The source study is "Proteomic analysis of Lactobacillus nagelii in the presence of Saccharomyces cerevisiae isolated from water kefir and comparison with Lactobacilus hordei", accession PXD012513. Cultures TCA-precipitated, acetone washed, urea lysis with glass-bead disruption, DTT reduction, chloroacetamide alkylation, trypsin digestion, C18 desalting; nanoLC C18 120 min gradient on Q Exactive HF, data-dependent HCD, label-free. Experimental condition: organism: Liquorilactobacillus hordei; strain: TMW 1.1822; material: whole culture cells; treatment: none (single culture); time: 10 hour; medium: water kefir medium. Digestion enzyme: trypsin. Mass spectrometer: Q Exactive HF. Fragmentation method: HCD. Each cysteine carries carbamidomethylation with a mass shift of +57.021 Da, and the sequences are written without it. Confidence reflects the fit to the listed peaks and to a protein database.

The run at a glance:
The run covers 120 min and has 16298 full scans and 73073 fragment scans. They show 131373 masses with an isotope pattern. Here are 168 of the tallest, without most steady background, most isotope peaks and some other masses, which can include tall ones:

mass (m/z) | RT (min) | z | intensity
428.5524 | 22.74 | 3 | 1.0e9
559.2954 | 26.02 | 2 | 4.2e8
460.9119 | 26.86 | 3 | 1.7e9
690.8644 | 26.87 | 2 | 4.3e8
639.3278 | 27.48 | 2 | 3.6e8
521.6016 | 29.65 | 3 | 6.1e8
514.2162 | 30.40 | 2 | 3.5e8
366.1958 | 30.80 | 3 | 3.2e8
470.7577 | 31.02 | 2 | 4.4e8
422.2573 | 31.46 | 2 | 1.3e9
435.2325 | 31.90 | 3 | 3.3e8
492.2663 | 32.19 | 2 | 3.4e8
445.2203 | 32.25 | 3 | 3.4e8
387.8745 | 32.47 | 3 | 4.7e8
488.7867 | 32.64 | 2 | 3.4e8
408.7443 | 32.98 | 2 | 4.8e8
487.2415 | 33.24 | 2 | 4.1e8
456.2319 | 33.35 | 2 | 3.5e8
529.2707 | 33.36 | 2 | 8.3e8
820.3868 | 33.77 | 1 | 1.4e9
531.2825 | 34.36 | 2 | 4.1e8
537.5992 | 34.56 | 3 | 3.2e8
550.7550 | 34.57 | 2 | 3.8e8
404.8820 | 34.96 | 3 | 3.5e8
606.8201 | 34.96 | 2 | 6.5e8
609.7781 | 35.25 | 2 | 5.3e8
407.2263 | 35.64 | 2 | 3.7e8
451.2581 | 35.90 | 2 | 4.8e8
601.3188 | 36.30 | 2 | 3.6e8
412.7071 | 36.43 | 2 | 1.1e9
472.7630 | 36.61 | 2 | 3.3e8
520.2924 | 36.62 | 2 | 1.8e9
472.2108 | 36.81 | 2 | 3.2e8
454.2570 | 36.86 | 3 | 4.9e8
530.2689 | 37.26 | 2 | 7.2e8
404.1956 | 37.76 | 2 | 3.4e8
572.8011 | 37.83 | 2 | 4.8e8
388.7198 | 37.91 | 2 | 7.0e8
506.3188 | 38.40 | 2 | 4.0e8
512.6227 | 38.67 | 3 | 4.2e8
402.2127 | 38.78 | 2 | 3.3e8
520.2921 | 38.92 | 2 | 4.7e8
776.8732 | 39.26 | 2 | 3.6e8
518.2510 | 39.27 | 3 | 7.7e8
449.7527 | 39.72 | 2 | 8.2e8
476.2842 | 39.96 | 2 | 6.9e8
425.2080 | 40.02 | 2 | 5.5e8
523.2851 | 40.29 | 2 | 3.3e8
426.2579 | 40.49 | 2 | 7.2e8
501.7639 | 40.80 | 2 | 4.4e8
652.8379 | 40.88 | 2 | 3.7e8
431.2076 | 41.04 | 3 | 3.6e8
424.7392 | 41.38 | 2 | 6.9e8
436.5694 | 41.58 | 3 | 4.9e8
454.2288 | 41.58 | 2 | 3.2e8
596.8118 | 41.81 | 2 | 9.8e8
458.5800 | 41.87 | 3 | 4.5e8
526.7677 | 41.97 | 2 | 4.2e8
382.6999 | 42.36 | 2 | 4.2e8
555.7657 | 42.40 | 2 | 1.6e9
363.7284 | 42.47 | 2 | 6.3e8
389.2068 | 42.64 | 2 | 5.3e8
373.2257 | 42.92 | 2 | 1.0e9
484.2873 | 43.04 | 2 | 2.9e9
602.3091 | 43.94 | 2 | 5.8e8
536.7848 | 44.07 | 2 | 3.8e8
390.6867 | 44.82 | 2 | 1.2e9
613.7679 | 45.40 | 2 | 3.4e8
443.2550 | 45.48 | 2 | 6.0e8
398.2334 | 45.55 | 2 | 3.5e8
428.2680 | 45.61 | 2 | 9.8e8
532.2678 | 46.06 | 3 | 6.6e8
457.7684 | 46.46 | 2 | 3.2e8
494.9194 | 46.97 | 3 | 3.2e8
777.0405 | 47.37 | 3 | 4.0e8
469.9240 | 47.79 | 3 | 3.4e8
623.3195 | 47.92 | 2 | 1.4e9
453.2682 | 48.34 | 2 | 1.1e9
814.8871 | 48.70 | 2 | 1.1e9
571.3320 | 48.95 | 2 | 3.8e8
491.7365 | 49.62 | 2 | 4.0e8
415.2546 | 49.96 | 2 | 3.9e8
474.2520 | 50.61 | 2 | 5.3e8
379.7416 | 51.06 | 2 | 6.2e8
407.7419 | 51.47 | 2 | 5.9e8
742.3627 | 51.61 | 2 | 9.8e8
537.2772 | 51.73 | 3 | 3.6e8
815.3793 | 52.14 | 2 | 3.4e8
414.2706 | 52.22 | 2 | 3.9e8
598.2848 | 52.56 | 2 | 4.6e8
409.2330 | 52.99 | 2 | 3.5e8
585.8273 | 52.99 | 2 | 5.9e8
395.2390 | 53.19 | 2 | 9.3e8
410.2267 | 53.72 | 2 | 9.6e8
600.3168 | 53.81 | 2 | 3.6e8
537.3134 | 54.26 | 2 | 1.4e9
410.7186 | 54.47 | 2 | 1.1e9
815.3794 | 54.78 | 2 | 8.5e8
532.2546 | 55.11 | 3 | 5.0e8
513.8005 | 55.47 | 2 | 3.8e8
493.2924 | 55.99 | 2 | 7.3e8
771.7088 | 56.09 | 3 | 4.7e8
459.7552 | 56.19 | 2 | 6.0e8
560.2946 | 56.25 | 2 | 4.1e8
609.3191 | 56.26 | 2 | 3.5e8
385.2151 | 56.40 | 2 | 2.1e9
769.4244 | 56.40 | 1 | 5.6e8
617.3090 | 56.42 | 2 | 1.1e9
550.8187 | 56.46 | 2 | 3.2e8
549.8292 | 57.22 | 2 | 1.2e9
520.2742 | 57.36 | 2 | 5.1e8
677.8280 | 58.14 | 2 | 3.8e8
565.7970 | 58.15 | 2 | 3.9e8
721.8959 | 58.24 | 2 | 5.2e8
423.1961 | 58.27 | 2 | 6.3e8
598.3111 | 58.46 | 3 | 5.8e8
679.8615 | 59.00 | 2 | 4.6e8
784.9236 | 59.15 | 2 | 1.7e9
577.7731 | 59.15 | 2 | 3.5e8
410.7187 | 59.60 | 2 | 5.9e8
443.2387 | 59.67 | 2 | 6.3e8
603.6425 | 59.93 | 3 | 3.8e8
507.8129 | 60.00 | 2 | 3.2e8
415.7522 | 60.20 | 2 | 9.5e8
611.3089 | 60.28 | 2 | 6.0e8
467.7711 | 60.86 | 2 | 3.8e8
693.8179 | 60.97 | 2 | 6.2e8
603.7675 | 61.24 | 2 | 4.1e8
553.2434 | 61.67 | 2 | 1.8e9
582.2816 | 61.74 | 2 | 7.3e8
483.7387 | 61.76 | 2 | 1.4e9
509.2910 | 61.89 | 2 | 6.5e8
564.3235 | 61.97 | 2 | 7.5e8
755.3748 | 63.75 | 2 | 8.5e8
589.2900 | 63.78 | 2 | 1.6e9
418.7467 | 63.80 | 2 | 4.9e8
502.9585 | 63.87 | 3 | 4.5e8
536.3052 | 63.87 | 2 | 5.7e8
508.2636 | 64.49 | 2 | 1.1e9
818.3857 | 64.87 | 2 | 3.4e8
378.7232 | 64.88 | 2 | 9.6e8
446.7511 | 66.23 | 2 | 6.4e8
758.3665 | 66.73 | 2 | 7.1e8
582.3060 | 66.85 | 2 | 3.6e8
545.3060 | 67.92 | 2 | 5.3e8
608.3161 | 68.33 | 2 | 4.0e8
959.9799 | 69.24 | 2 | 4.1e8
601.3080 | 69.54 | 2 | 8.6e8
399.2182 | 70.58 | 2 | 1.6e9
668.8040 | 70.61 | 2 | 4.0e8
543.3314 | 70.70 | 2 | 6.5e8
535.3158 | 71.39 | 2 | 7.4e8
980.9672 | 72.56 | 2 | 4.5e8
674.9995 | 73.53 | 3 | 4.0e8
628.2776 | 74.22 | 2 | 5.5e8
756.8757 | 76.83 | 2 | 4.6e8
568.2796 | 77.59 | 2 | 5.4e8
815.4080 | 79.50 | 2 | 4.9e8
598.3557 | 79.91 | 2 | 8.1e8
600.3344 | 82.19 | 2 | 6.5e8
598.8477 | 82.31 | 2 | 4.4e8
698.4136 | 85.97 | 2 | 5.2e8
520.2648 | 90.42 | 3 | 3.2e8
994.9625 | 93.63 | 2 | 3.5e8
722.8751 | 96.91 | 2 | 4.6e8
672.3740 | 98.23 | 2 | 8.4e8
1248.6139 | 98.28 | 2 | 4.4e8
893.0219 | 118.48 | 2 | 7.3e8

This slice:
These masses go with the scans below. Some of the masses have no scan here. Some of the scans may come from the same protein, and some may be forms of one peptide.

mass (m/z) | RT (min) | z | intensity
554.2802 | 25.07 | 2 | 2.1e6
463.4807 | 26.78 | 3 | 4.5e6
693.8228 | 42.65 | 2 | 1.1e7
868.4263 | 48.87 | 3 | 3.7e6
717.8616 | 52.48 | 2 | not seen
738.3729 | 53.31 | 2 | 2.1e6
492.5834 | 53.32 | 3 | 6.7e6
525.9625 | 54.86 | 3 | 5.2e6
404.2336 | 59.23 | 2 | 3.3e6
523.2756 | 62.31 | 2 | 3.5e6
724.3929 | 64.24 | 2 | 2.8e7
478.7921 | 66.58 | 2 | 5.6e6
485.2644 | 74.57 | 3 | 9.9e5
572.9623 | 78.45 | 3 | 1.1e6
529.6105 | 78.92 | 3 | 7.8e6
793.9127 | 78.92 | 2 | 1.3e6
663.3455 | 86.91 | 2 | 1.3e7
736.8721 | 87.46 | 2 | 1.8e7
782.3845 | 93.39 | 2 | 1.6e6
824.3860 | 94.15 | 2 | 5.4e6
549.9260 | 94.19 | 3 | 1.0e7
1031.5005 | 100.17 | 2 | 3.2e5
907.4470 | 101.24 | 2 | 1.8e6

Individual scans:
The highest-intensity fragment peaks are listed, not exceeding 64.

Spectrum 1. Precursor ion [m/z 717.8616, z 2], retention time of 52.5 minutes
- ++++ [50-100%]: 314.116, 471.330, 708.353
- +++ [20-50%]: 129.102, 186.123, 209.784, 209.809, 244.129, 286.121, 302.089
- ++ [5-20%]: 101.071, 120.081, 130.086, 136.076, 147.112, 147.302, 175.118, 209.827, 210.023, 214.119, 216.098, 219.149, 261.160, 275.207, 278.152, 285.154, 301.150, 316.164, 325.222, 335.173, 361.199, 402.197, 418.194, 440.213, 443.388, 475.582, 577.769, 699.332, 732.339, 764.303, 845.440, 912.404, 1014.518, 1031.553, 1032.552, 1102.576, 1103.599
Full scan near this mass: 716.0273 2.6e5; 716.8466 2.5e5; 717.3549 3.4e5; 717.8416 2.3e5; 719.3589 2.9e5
Sequence: no confident match

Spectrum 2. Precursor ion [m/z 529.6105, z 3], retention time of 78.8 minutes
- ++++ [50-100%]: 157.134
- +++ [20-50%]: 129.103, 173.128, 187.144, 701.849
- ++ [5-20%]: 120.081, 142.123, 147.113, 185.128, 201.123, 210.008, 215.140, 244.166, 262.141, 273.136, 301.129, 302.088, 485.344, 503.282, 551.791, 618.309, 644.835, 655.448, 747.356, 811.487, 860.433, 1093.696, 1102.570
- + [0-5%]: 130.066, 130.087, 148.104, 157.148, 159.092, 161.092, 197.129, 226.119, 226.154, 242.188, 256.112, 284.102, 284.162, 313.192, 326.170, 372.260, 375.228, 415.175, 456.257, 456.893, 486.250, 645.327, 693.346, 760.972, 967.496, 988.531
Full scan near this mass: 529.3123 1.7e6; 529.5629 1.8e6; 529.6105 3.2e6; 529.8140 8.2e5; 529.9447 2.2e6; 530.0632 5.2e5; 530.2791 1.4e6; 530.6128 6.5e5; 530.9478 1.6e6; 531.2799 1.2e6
Sequence: AINWNKLEDQIDK
Reliability: high, 99%
Marked peaks:
129.103  y1-H2O
130.087  y1-NH3
147.113  y1
157.134  a2
159.092  immonium W
185.128  b2
242.188  int KL
262.141  y2
273.136  int NW-CO
301.129  int NW
375.228  y3
415.175  int NWN
486.250  y4-NH3
503.282  y4
551.791  y9²⁺
618.309  y5
644.835  y10²⁺
693.346  y11-NH3²⁺
701.849  y11²⁺
747.356  y6
860.433  y7
988.531  y8
1102.570  y9

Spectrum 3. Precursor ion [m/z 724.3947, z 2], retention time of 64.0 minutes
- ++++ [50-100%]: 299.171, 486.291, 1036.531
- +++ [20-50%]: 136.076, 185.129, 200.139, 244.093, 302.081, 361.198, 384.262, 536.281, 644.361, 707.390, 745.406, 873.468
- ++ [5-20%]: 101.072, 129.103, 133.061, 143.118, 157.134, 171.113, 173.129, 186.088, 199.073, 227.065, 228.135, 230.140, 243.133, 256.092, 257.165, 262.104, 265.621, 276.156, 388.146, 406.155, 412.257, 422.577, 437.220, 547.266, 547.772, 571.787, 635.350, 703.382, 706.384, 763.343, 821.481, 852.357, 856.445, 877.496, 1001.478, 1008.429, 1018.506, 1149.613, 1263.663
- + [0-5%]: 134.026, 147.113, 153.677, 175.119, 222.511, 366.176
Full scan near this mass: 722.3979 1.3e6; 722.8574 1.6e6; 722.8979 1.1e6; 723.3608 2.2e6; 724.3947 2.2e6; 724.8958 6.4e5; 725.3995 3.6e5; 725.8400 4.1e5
Sequence: IANIYQTGTPLEK
Reliability: high, 99%
Marked peaks:
101.072  immonium Q
129.103  y1-H2O
136.076  immonium Y
147.113  y1
157.134  a2
185.129  b2
186.088  int AN
200.139  int NI-CO
228.135  int NI
243.133  int LE
276.156  y2
299.171  b3
384.262  a4
412.257  b4
486.291  y4
644.361  y6
703.382  b6
745.406  y7
856.445  y8-NH3
873.468  y8
1018.506  y9-H2O
1036.531  y9
1149.613  y10
1263.663  y11

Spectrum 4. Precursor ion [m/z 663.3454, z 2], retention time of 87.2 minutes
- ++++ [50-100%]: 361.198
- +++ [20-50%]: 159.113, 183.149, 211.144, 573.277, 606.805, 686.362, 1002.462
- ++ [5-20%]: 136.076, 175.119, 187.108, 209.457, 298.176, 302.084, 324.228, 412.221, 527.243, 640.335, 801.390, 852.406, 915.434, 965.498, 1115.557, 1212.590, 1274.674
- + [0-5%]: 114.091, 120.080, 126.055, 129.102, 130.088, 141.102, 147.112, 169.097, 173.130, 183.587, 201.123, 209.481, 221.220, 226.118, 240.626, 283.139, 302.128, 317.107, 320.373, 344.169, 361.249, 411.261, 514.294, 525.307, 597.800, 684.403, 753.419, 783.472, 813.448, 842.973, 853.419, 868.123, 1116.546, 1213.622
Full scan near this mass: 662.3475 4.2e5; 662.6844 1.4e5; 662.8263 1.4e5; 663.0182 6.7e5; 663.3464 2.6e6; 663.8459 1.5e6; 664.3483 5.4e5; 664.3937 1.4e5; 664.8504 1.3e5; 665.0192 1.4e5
Sequence: IPLSNDLPDWR
Reliability: high, 99%
Marked peaks:
173.130  int LS-CO
175.119  y1
183.149  a2
201.123  int LS
211.144  b2
298.176  int PLS
317.107  int SND
324.228  b3
344.169  y2-NH3
361.198  y2
411.261  b4
412.221  int PLSN
525.307  b5
527.243  int PLSND
573.277  y4
597.800  y10-H2O²⁺
606.805  y10²⁺
640.335  b6
686.362  y5
753.419  b7
801.390  y6
915.434  y7
965.498  b9
1002.462  y8
1115.557  y9
1212.590  y10

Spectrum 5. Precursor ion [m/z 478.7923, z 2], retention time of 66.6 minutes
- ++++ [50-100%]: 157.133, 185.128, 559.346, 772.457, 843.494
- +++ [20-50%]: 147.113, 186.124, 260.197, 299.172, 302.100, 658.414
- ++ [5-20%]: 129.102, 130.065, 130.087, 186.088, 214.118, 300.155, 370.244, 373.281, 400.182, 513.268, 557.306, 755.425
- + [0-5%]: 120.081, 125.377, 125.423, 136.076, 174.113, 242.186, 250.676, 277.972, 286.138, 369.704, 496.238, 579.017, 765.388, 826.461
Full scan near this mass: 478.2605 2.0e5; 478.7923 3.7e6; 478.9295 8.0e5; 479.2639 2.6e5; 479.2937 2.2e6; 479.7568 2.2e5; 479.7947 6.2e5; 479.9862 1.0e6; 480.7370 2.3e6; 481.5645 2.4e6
Sequence: LANVGEIIK
Reliability: high, 99%
Marked peaks:
129.102  y1-H2O
130.087  y1-NH3
147.113  y1
157.133  a2
185.128  b2
186.088  int AN
186.124  int NV-CO
214.118  int NV
242.186  y2-H2O
260.197  y2
286.138  int VGE
299.172  b3
300.155  int GEI
373.281  y3
400.182  int NVGE
559.346  y5
658.414  y6
755.425  y7-NH3
772.457  y7
826.461  y8-NH3
843.494  y8

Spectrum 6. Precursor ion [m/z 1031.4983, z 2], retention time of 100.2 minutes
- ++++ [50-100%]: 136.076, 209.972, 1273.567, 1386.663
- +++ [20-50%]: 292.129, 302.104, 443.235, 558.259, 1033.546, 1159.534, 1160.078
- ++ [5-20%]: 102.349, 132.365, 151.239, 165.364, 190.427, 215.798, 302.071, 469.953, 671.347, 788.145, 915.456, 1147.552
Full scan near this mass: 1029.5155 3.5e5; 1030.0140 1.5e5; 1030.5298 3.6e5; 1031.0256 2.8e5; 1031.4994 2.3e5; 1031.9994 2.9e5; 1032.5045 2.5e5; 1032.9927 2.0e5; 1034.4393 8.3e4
Sequence: no peptide assigned

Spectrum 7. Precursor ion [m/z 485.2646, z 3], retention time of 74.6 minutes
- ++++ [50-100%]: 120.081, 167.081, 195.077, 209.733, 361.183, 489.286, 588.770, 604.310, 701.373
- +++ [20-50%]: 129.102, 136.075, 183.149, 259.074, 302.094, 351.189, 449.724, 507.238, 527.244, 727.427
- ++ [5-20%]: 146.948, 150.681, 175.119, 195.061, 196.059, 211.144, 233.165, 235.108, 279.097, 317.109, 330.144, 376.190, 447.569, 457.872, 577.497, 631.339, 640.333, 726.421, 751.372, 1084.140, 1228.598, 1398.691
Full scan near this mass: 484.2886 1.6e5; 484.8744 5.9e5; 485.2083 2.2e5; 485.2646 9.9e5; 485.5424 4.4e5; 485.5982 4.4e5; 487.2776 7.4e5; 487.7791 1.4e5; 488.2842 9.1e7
Relative to scan 4, the neutral mass is about 128.10 Da heavier. Recurring here: scan 4's b2 and b6. Shifted by that mass: that scan's y2 to 489.286 (y3 here), y4 to 701.373 (y5 here).
Sequence: IPLSNDLPDWRK
Reliability: fairly high, 90%
Marked peaks:
129.102  y1-H2O
183.149  a2
211.144  b2
317.109  int SND
351.189  y5²⁺
447.569  y11³⁺
489.286  y3
527.244  int PLSND
604.310  y4
640.333  b6
701.373  y5

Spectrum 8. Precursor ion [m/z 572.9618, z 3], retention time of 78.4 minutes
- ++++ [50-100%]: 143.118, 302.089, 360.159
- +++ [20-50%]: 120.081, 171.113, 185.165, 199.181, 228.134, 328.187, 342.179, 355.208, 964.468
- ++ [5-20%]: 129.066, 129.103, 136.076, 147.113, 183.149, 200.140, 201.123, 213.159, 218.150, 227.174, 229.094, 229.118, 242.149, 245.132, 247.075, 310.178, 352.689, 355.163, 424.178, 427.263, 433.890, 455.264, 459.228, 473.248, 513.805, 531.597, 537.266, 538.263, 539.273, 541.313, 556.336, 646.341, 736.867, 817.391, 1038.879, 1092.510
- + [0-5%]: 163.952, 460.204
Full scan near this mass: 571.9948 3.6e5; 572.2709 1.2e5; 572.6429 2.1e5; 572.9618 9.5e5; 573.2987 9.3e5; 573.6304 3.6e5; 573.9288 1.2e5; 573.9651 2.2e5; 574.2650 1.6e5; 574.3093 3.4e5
Sequence: AVLNNIQFM[+15.9949]ESVHAK
Reliability: high, 99%
Marked peaks:
120.081  immonium F
129.103  y1-H2O
143.118  a2
147.113  y1
171.113  b2
200.140  y2-H2O
201.123  y2-NH3
218.150  y2
342.179  int LNN
355.208  y3
455.264  int LNNI
541.313  y5
817.391  y7
964.468  y8
1092.510  y9

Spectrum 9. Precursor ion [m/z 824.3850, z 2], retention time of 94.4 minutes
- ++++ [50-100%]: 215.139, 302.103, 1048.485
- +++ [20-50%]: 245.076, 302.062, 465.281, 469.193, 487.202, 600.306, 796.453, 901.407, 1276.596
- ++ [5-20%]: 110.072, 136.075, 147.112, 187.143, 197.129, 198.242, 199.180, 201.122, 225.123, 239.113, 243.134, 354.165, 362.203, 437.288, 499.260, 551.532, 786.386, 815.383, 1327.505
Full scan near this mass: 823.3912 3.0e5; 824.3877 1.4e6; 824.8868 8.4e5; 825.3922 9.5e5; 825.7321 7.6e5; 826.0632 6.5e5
Sequence: EIEDIFDWTHTNK
Reliability: high, 99%
Marked peaks:
110.072  immonium H
147.112  y1
215.139  a2
225.123  b2-H2O
239.113  int TH
243.134  b2
245.076  int ED
354.165  b3-H2O
362.203  y3
469.193  b4-H2O
487.202  b4
499.260  y4
600.306  y5
786.386  y6
815.383  p-H2O²⁺
901.407  y7
1048.485  y8
1276.596  y10

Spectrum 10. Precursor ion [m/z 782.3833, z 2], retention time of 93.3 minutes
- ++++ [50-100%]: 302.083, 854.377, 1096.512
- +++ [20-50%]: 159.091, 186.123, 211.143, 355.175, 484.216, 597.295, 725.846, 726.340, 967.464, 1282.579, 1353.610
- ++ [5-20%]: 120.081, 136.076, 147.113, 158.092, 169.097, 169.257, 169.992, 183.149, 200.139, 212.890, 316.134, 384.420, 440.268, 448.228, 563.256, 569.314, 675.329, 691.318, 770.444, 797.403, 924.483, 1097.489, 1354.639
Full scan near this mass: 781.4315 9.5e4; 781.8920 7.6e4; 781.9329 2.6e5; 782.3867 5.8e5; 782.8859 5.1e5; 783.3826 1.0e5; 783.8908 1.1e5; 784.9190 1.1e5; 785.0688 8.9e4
Sequence: IPAWELYQDICR
Reliability: high, 99%
Marked peaks:
136.076  immonium Y
158.092  y1-NH3
159.091  immonium W
169.097  int PA
183.149  a2
211.143  b2
355.175  int PAW
448.228  y3
484.216  int PAWE
563.256  y4
597.295  b5
691.318  y5
725.846  y11²⁺
854.377  y6
967.464  y7
1096.512  y8
1282.579  y9
1353.610  y10

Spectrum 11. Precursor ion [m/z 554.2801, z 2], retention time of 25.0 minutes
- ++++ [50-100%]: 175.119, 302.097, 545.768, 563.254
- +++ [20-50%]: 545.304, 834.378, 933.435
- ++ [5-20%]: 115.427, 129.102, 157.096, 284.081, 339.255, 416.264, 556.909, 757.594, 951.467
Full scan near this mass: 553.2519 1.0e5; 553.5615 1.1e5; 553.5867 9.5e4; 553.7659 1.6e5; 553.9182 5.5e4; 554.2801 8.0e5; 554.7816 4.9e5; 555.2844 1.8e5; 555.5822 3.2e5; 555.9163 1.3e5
Sequence: RYQDEAAVR
Reliability: high, 99%
Marked peaks:
175.119  y1
416.264  y4
545.304  y5
545.768  p-NH3²⁺
563.254  b4
834.378  b7
933.435  b8
951.467  y8

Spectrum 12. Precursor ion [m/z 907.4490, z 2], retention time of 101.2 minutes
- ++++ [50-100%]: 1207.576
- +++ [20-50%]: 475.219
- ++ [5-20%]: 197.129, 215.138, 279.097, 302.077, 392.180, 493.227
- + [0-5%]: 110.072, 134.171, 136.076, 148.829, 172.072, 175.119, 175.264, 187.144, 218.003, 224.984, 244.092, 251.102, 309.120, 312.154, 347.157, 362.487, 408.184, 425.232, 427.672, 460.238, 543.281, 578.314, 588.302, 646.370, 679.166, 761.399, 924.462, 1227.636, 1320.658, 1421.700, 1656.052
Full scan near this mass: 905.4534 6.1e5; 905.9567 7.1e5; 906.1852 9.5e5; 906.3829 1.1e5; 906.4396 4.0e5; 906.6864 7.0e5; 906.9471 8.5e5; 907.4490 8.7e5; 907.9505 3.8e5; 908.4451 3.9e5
Sequence: YDITLPADYDMNIIR via the M+1 peak
Reliability: high, 99%
Marked peaks:
136.076  immonium Y
175.119  y1
187.144  int IT-CO
197.129  int IT-H2O
215.138  int IT
251.102  a2
279.097  b2
392.180  b3
475.219  b4-H2O
493.227  b4
588.302  b5-H2O
646.370  y5
761.399  y6
924.462  y7
1207.576  y10
1320.658  y11
1421.700  y12

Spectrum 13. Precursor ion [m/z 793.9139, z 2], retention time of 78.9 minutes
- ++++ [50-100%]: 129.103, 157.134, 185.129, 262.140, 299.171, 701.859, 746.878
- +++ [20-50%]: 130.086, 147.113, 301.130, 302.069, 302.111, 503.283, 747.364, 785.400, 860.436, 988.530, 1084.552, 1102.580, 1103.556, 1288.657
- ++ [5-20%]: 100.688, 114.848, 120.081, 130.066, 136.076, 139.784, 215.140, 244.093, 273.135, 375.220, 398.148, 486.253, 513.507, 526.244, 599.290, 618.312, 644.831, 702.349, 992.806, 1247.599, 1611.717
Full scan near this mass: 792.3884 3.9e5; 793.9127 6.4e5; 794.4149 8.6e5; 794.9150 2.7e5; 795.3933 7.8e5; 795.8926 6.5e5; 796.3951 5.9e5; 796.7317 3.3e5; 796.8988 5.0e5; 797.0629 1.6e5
The same neutral mass as scan 2, in a different charge state and at about the same time. The peaks in common include scan 2's y4, y5, y6, y7, y8, y9, y10²⁺ and y11²⁺.
Sequence: AINWNKLEDQIDK
Reliability: high, 99%
Marked peaks:
129.103  y1-H2O
130.086  y1-NH3
147.113  y1
157.134  a2
185.129  b2
244.093  int DQ
262.140  y2
273.135  int NW-CO
299.171  b3
301.130  int NW
375.220  y3
486.253  y4-NH3
503.283  y4
599.290  b5
618.312  y5
644.831  y10²⁺
701.859  y11²⁺
747.364  y6
785.400  p-NH3²⁺
860.436  y7
988.530  y8
1084.552  b9
1102.580  y9
1288.657  y10

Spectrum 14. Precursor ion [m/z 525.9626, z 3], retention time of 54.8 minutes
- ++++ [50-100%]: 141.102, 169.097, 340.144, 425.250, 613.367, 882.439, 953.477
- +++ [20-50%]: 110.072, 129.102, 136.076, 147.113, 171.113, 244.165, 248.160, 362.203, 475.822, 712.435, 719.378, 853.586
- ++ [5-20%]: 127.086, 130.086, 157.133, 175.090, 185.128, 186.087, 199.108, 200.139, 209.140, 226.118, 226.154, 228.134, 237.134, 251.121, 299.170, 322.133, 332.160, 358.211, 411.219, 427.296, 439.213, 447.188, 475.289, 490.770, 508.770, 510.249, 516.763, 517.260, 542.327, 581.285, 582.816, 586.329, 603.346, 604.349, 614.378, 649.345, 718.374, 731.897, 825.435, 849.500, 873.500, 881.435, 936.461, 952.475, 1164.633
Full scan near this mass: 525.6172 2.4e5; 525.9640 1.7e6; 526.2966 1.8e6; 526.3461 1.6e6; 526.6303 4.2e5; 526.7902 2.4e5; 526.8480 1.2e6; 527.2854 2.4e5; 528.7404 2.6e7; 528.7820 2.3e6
Relative to scan 3, this peptide measures about 128.09 Da heavier. Recurring here: that scan's b2, b3 and y1. Moved by the same mass: that scan's y7 to 873.500 (y8 here), y9 to 1164.633 (y10 here).
Sequence: IANIYQTGTPLEKK
Reliability: fairly high, 90%
Marked peaks:
129.102  y1-H2O
130.086  y1-NH3
136.076  immonium Y
147.113  y1
157.133  a2
185.128  b2
299.170  b3
582.816  y10²⁺
731.897  y13²⁺
873.500  y8
1164.633  y10

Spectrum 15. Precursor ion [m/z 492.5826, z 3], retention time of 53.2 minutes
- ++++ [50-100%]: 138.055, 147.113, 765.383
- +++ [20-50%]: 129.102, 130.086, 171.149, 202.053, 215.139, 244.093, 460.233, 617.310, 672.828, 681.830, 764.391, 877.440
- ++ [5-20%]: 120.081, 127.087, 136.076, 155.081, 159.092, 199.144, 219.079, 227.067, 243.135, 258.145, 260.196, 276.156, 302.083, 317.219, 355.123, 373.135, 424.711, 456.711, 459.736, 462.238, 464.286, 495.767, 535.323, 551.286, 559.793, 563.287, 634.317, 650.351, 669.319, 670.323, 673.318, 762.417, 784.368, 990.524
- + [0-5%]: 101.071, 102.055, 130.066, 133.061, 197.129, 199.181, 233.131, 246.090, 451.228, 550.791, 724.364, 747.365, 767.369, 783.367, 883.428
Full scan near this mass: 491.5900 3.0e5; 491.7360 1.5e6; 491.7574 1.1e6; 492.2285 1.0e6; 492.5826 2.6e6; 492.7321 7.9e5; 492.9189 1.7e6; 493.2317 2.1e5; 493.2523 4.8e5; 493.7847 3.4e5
Sequence: LEDQIDKATWEK
Reliability: high, 99%
Marked peaks:
101.071  immonium Q
102.055  immonium E
129.102  y1-H2O
130.066  y2-NH3²⁺
130.086  y1-NH3
147.113  y1
159.092  immonium W
215.139  a2
243.135  b2
258.145  y2-H2O
276.156  y2
355.123  int EDQ-H2O
373.135  int EDQ
462.238  y3
495.767  y8²⁺
550.791  y9-H2O²⁺
551.286  y9-NH3²⁺
559.793  y9²⁺
563.287  y4
617.310  y10²⁺
634.317  y5
672.828  y11-H2O²⁺
673.318  y11-NH3²⁺
681.830  y11²⁺
762.417  y6
877.440  y7
990.524  y8
Likely co-fragmented peptide: AM[+15.9949]NDAFGIK (2+), giving b2 219.079, y2 260.196, y3 317.219, y4 464.286, y5 535.323, y6 650.351, y7 764.391

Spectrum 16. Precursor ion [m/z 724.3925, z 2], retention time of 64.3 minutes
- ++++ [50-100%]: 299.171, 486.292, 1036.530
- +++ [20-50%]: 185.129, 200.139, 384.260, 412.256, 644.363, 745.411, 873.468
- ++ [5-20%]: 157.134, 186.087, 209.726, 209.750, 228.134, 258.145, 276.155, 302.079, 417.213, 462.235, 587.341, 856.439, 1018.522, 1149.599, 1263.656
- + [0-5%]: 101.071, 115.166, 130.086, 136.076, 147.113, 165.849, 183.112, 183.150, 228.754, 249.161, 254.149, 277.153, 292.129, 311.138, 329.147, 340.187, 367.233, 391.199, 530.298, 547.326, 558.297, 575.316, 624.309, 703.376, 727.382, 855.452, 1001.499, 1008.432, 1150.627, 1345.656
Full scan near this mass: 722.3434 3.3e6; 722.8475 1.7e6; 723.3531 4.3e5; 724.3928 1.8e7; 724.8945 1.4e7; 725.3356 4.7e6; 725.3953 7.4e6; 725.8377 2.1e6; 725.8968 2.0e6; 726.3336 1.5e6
Same precursor as scan 3 and at about the same time. Recurring here: that scan's y1, y2, y4, y6, y7, y8, y9 and y11.
Sequence: IANIYQTGTPLEK
Reliability: high, 99%
Marked peaks:
101.071  immonium Q
130.086  y1-NH3
136.076  immonium Y
147.113  y1
157.134  a2
185.129  b2
186.087  int AN
200.139  int NI-CO
228.134  int NI
249.161  int IY-CO
258.145  y2-H2O
276.155  y2
277.153  int IY
292.129  int YQ
299.171  b3
340.187  int PLE
384.260  a4
391.199  int NIY
412.256  b4
462.235  int ANIY
486.292  y4
547.326  a5
558.297  b5-NH3
575.316  b5
587.341  y5
644.363  y6
703.376  b6
745.411  y7
855.452  y8-H2O
856.439  y8-NH3
873.468  y8
1018.522  y9-H2O
1036.530  y9
1263.656  y11

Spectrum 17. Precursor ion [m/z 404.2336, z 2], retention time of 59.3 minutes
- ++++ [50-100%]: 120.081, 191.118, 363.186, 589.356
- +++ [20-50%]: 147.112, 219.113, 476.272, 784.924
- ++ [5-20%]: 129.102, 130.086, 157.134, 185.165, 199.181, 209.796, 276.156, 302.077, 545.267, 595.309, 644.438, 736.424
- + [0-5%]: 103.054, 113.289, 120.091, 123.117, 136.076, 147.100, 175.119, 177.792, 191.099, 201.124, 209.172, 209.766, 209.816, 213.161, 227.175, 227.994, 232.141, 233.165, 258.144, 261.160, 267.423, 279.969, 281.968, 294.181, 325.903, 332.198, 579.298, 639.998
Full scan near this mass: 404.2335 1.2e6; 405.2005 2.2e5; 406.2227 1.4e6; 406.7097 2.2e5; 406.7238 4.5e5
Sequence: AFLISEK
Reliability: high, 99%
Marked peaks:
120.081  immonium F
129.102  y1-H2O
130.086  y1-NH3
147.112  y1
191.118  a2
199.181  int LI-CO
201.124  int IS
219.113  b2
227.175  int LI
233.165  int FL-CO
258.144  y2-H2O
261.160  int FL
276.156  y2
332.198  b3
363.186  y3
476.272  y4
589.356  y5
736.424  y6

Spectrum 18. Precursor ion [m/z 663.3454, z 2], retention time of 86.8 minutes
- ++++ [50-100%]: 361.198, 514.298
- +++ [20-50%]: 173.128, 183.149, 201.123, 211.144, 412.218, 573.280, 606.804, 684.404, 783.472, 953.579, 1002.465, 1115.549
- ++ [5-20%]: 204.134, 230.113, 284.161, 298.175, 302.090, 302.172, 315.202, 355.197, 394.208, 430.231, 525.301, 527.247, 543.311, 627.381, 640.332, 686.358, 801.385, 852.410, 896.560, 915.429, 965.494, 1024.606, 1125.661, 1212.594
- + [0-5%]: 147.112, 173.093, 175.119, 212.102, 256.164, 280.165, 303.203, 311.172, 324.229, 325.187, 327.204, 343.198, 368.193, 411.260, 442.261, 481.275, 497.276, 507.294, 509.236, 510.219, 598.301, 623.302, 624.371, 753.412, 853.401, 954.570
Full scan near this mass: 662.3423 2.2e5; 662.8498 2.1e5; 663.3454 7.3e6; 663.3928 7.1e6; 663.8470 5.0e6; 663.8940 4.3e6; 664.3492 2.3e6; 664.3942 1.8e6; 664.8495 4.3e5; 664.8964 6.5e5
Same precursor as scan 4 and at about the same time. Recurring here: scan 4's y4, y5, y6, y7, y8, y9, y10 and y10²⁺.
Sequence: IPLSNDLPDWR
Reliability: high, 99%
Marked peaks:
175.119  y1
183.149  a2
211.144  b2
280.165  int PLS-H2O
298.175  int PLS
324.229  b3
361.198  y2
411.260  b4
412.218  int PLSN
507.294  b5-H2O
525.301  b5
527.247  int PLSND
573.280  y4
606.804  y10²⁺
623.302  b6-NH3
640.332  b6
686.358  y5
753.412  b7
801.385  y6
915.429  y7
965.494  b9
1002.465  y8
1115.549  y9
1212.594  y10
Likely co-fragmented peptide: SLTAGIVGLPNVGK (2+), giving y1 147.112, b2 201.123, y2 204.134, b3 302.172, y3 303.203, b5 430.231, y5 514.298, b6 543.311, y6 627.381, y7 684.404, y8 783.472, y9 896.560, y10 953.579, y12 1125.661

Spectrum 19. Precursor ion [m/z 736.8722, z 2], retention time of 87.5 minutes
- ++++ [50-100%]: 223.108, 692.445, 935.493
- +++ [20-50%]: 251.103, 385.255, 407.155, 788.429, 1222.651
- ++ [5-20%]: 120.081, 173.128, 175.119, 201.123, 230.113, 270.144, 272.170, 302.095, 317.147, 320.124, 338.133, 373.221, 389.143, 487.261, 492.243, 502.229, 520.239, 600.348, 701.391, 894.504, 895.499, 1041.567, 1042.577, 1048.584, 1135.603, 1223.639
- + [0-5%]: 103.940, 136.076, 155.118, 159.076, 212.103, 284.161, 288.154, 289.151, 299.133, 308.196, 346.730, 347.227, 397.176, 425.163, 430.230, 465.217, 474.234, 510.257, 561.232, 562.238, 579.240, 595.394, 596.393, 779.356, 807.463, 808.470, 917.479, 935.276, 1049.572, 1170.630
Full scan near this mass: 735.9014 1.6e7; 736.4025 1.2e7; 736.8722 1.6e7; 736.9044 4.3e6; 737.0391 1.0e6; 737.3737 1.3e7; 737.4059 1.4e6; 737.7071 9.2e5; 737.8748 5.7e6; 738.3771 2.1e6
Sequence: SYSSIFSTLNTPR
Reliability: high, 99%
Marked peaks:
120.081  immonium F
136.076  immonium Y
173.128  int SI-CO
175.119  y1
201.123  int SI
223.108  a2
251.103  b2
270.144  int SSI-H2O
272.170  y2
288.154  int SSI
320.124  b3-H2O
338.133  b3
373.221  y3
407.155  b4-H2O
425.163  b4
430.230  int TLNT
487.261  y4
520.239  b5-H2O
600.348  y5
701.391  y6
788.429  y7
917.479  y8-H2O
935.493  y8
1048.584  y9
1135.603  y10
1222.651  y11

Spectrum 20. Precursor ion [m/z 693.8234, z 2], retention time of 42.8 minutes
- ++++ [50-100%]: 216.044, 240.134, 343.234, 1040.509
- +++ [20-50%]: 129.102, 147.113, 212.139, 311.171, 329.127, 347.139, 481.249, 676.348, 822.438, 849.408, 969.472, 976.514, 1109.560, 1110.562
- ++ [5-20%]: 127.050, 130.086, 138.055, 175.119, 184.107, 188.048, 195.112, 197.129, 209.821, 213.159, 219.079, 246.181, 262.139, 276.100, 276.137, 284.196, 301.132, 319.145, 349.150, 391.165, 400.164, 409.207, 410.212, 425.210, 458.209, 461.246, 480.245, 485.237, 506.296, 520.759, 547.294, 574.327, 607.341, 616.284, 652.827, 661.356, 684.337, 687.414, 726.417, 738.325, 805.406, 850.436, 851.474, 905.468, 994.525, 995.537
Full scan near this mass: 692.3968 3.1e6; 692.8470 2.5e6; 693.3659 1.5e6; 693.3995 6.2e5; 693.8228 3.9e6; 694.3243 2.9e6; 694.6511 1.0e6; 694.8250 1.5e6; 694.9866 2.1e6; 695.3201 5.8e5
Sequence: unknown

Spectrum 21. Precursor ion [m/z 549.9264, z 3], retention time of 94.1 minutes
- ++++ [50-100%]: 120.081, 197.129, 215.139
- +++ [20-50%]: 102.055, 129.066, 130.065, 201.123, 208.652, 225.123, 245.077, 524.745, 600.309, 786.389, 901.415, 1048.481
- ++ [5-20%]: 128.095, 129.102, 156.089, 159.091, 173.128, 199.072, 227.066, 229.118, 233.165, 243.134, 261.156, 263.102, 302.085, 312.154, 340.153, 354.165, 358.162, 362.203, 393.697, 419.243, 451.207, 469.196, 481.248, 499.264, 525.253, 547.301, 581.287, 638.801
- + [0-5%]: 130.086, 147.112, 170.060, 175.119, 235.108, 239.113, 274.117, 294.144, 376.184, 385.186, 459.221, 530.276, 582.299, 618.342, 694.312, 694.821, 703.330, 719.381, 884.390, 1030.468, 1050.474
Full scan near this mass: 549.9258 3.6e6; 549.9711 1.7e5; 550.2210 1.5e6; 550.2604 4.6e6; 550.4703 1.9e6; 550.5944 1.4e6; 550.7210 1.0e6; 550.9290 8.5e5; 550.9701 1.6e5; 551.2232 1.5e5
Same neutral mass as scan 9, at another charge and at about the same time. Recurring here: scan 9's b2, y1, y3, y4, y5, y6 and y7.
Sequence: EIEDIFDWTHTNK
Reliability: high, 99%
Marked peaks:
102.055  a1
120.081  immonium F
129.102  y1-H2O
130.086  y1-NH3
147.112  y1
159.091  immonium W
201.123  int DI-CO
215.139  a2
225.123  b2-H2O
227.066  int ED-H2O
229.118  int DI
235.108  int FD-CO
239.113  int TH
243.134  b2
245.077  int ED
261.156  y2
263.102  int FD
340.153  int IED-H2O
354.165  b3-H2O
358.162  int IED
362.203  y3
376.184  int DIF
385.186  y6-NH3²⁺
393.697  y6²⁺
451.207  y7²⁺
469.196  b4-H2O
481.248  y4-H2O
499.264  y4
524.745  y8²⁺
581.287  y9²⁺
582.299  y5-H2O
600.309  y5
638.801  y10²⁺
694.312  b11²⁺
786.389  y6
884.390  y7-NH3
901.415  y7

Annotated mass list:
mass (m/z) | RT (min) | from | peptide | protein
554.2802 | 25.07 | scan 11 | RYQDEAAVR | DNA-binding protein (A0A3S6QNM7)
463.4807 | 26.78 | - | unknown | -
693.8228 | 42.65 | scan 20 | unknown | -
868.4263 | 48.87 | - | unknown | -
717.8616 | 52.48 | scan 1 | unknown | -
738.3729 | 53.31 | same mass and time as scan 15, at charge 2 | LEDQIDKATWEK | ribonucleoside-diphosphate reductase (A0A3Q8CSE3)
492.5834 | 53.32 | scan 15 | LEDQIDKATWEK | ribonucleoside-diphosphate reductase (A0A3Q8CSE3)
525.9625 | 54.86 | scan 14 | IANIYQTGTPLEKK | ribonucleoside-diphosphate reductase (A0A3Q8CSE3)
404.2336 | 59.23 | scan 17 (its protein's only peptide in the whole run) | AFLISEK | DUF4865 domain-containing protein (A0A3Q8CXJ4) (rests on one peptide)
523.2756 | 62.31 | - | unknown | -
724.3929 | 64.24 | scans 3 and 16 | IANIYQTGTPLEK | ribonucleoside-diphosphate reductase (A0A3Q8CSE3)
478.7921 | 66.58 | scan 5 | LANVGEIIK | ribonucleoside-diphosphate reductase (A0A3Q8CSE3)
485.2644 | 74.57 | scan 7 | IPLSNDLPDWRK | ribonucleoside-diphosphate reductase (A0A3Q8CSE3)
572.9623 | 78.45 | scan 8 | AVLNNIQFM[+15.9949]ESVHAK | ribonucleoside-diphosphate reductase (A0A3Q8CSE3)
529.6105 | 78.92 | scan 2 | AINWNKLEDQIDK | ribonucleoside-diphosphate reductase (A0A3Q8CSE3)
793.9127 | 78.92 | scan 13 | AINWNKLEDQIDK | ribonucleoside-diphosphate reductase (A0A3Q8CSE3)
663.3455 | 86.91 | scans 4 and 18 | IPLSNDLPDWR | ribonucleoside-diphosphate reductase (A0A3Q8CSE3)
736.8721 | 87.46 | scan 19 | SYSSIFSTLNTPR | ribonucleoside-diphosphate reductase (A0A3Q8CSE3)
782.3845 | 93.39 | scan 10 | IPAWELYQDICR | DNA-binding protein (A0A3S6QNM7)
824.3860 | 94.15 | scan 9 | EIEDIFDWTHTNK | ribonucleoside-diphosphate reductase (A0A3Q8CSE3)
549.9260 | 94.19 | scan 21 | EIEDIFDWTHTNK | ribonucleoside-diphosphate reductase (A0A3Q8CSE3)
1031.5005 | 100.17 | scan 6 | unknown | -
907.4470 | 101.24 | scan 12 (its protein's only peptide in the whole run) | YDITLPADYDMNIIR via the M+1 peak | DUF4865 domain-containing protein (A0A3Q8CXJ4) (rests on one peptide)

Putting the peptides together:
- Scans 2, 3, 4, 5, 7, 8, 9, 13, 14, 15, 16, 18, 19 and 21: 10 peptides of ribonucleoside-diphosphate reductase (BSQ49_02840, A0A3Q8CSE3, Liquorilactobacillus hordei). These scans cover residues 7-24, 35-46, 88-128, 137-150 and 177-185 of its 319 residues.
- Scans 10 and 11: 2 peptides of DNA-binding protein (BSQ49_02790, A0A3S6QNM7, Liquorilactobacillus hordei). These scans cover residues 122-133 and 144-152 of its 178 residues.
- Scans 12 and 17: 2 peptides of DUF4865 domain-containing protein (BSQ49_06035, A0A3Q8CXJ4, Liquorilactobacillus hordei). These scans cover residues 6-20 and 40-46 of its 175 residues.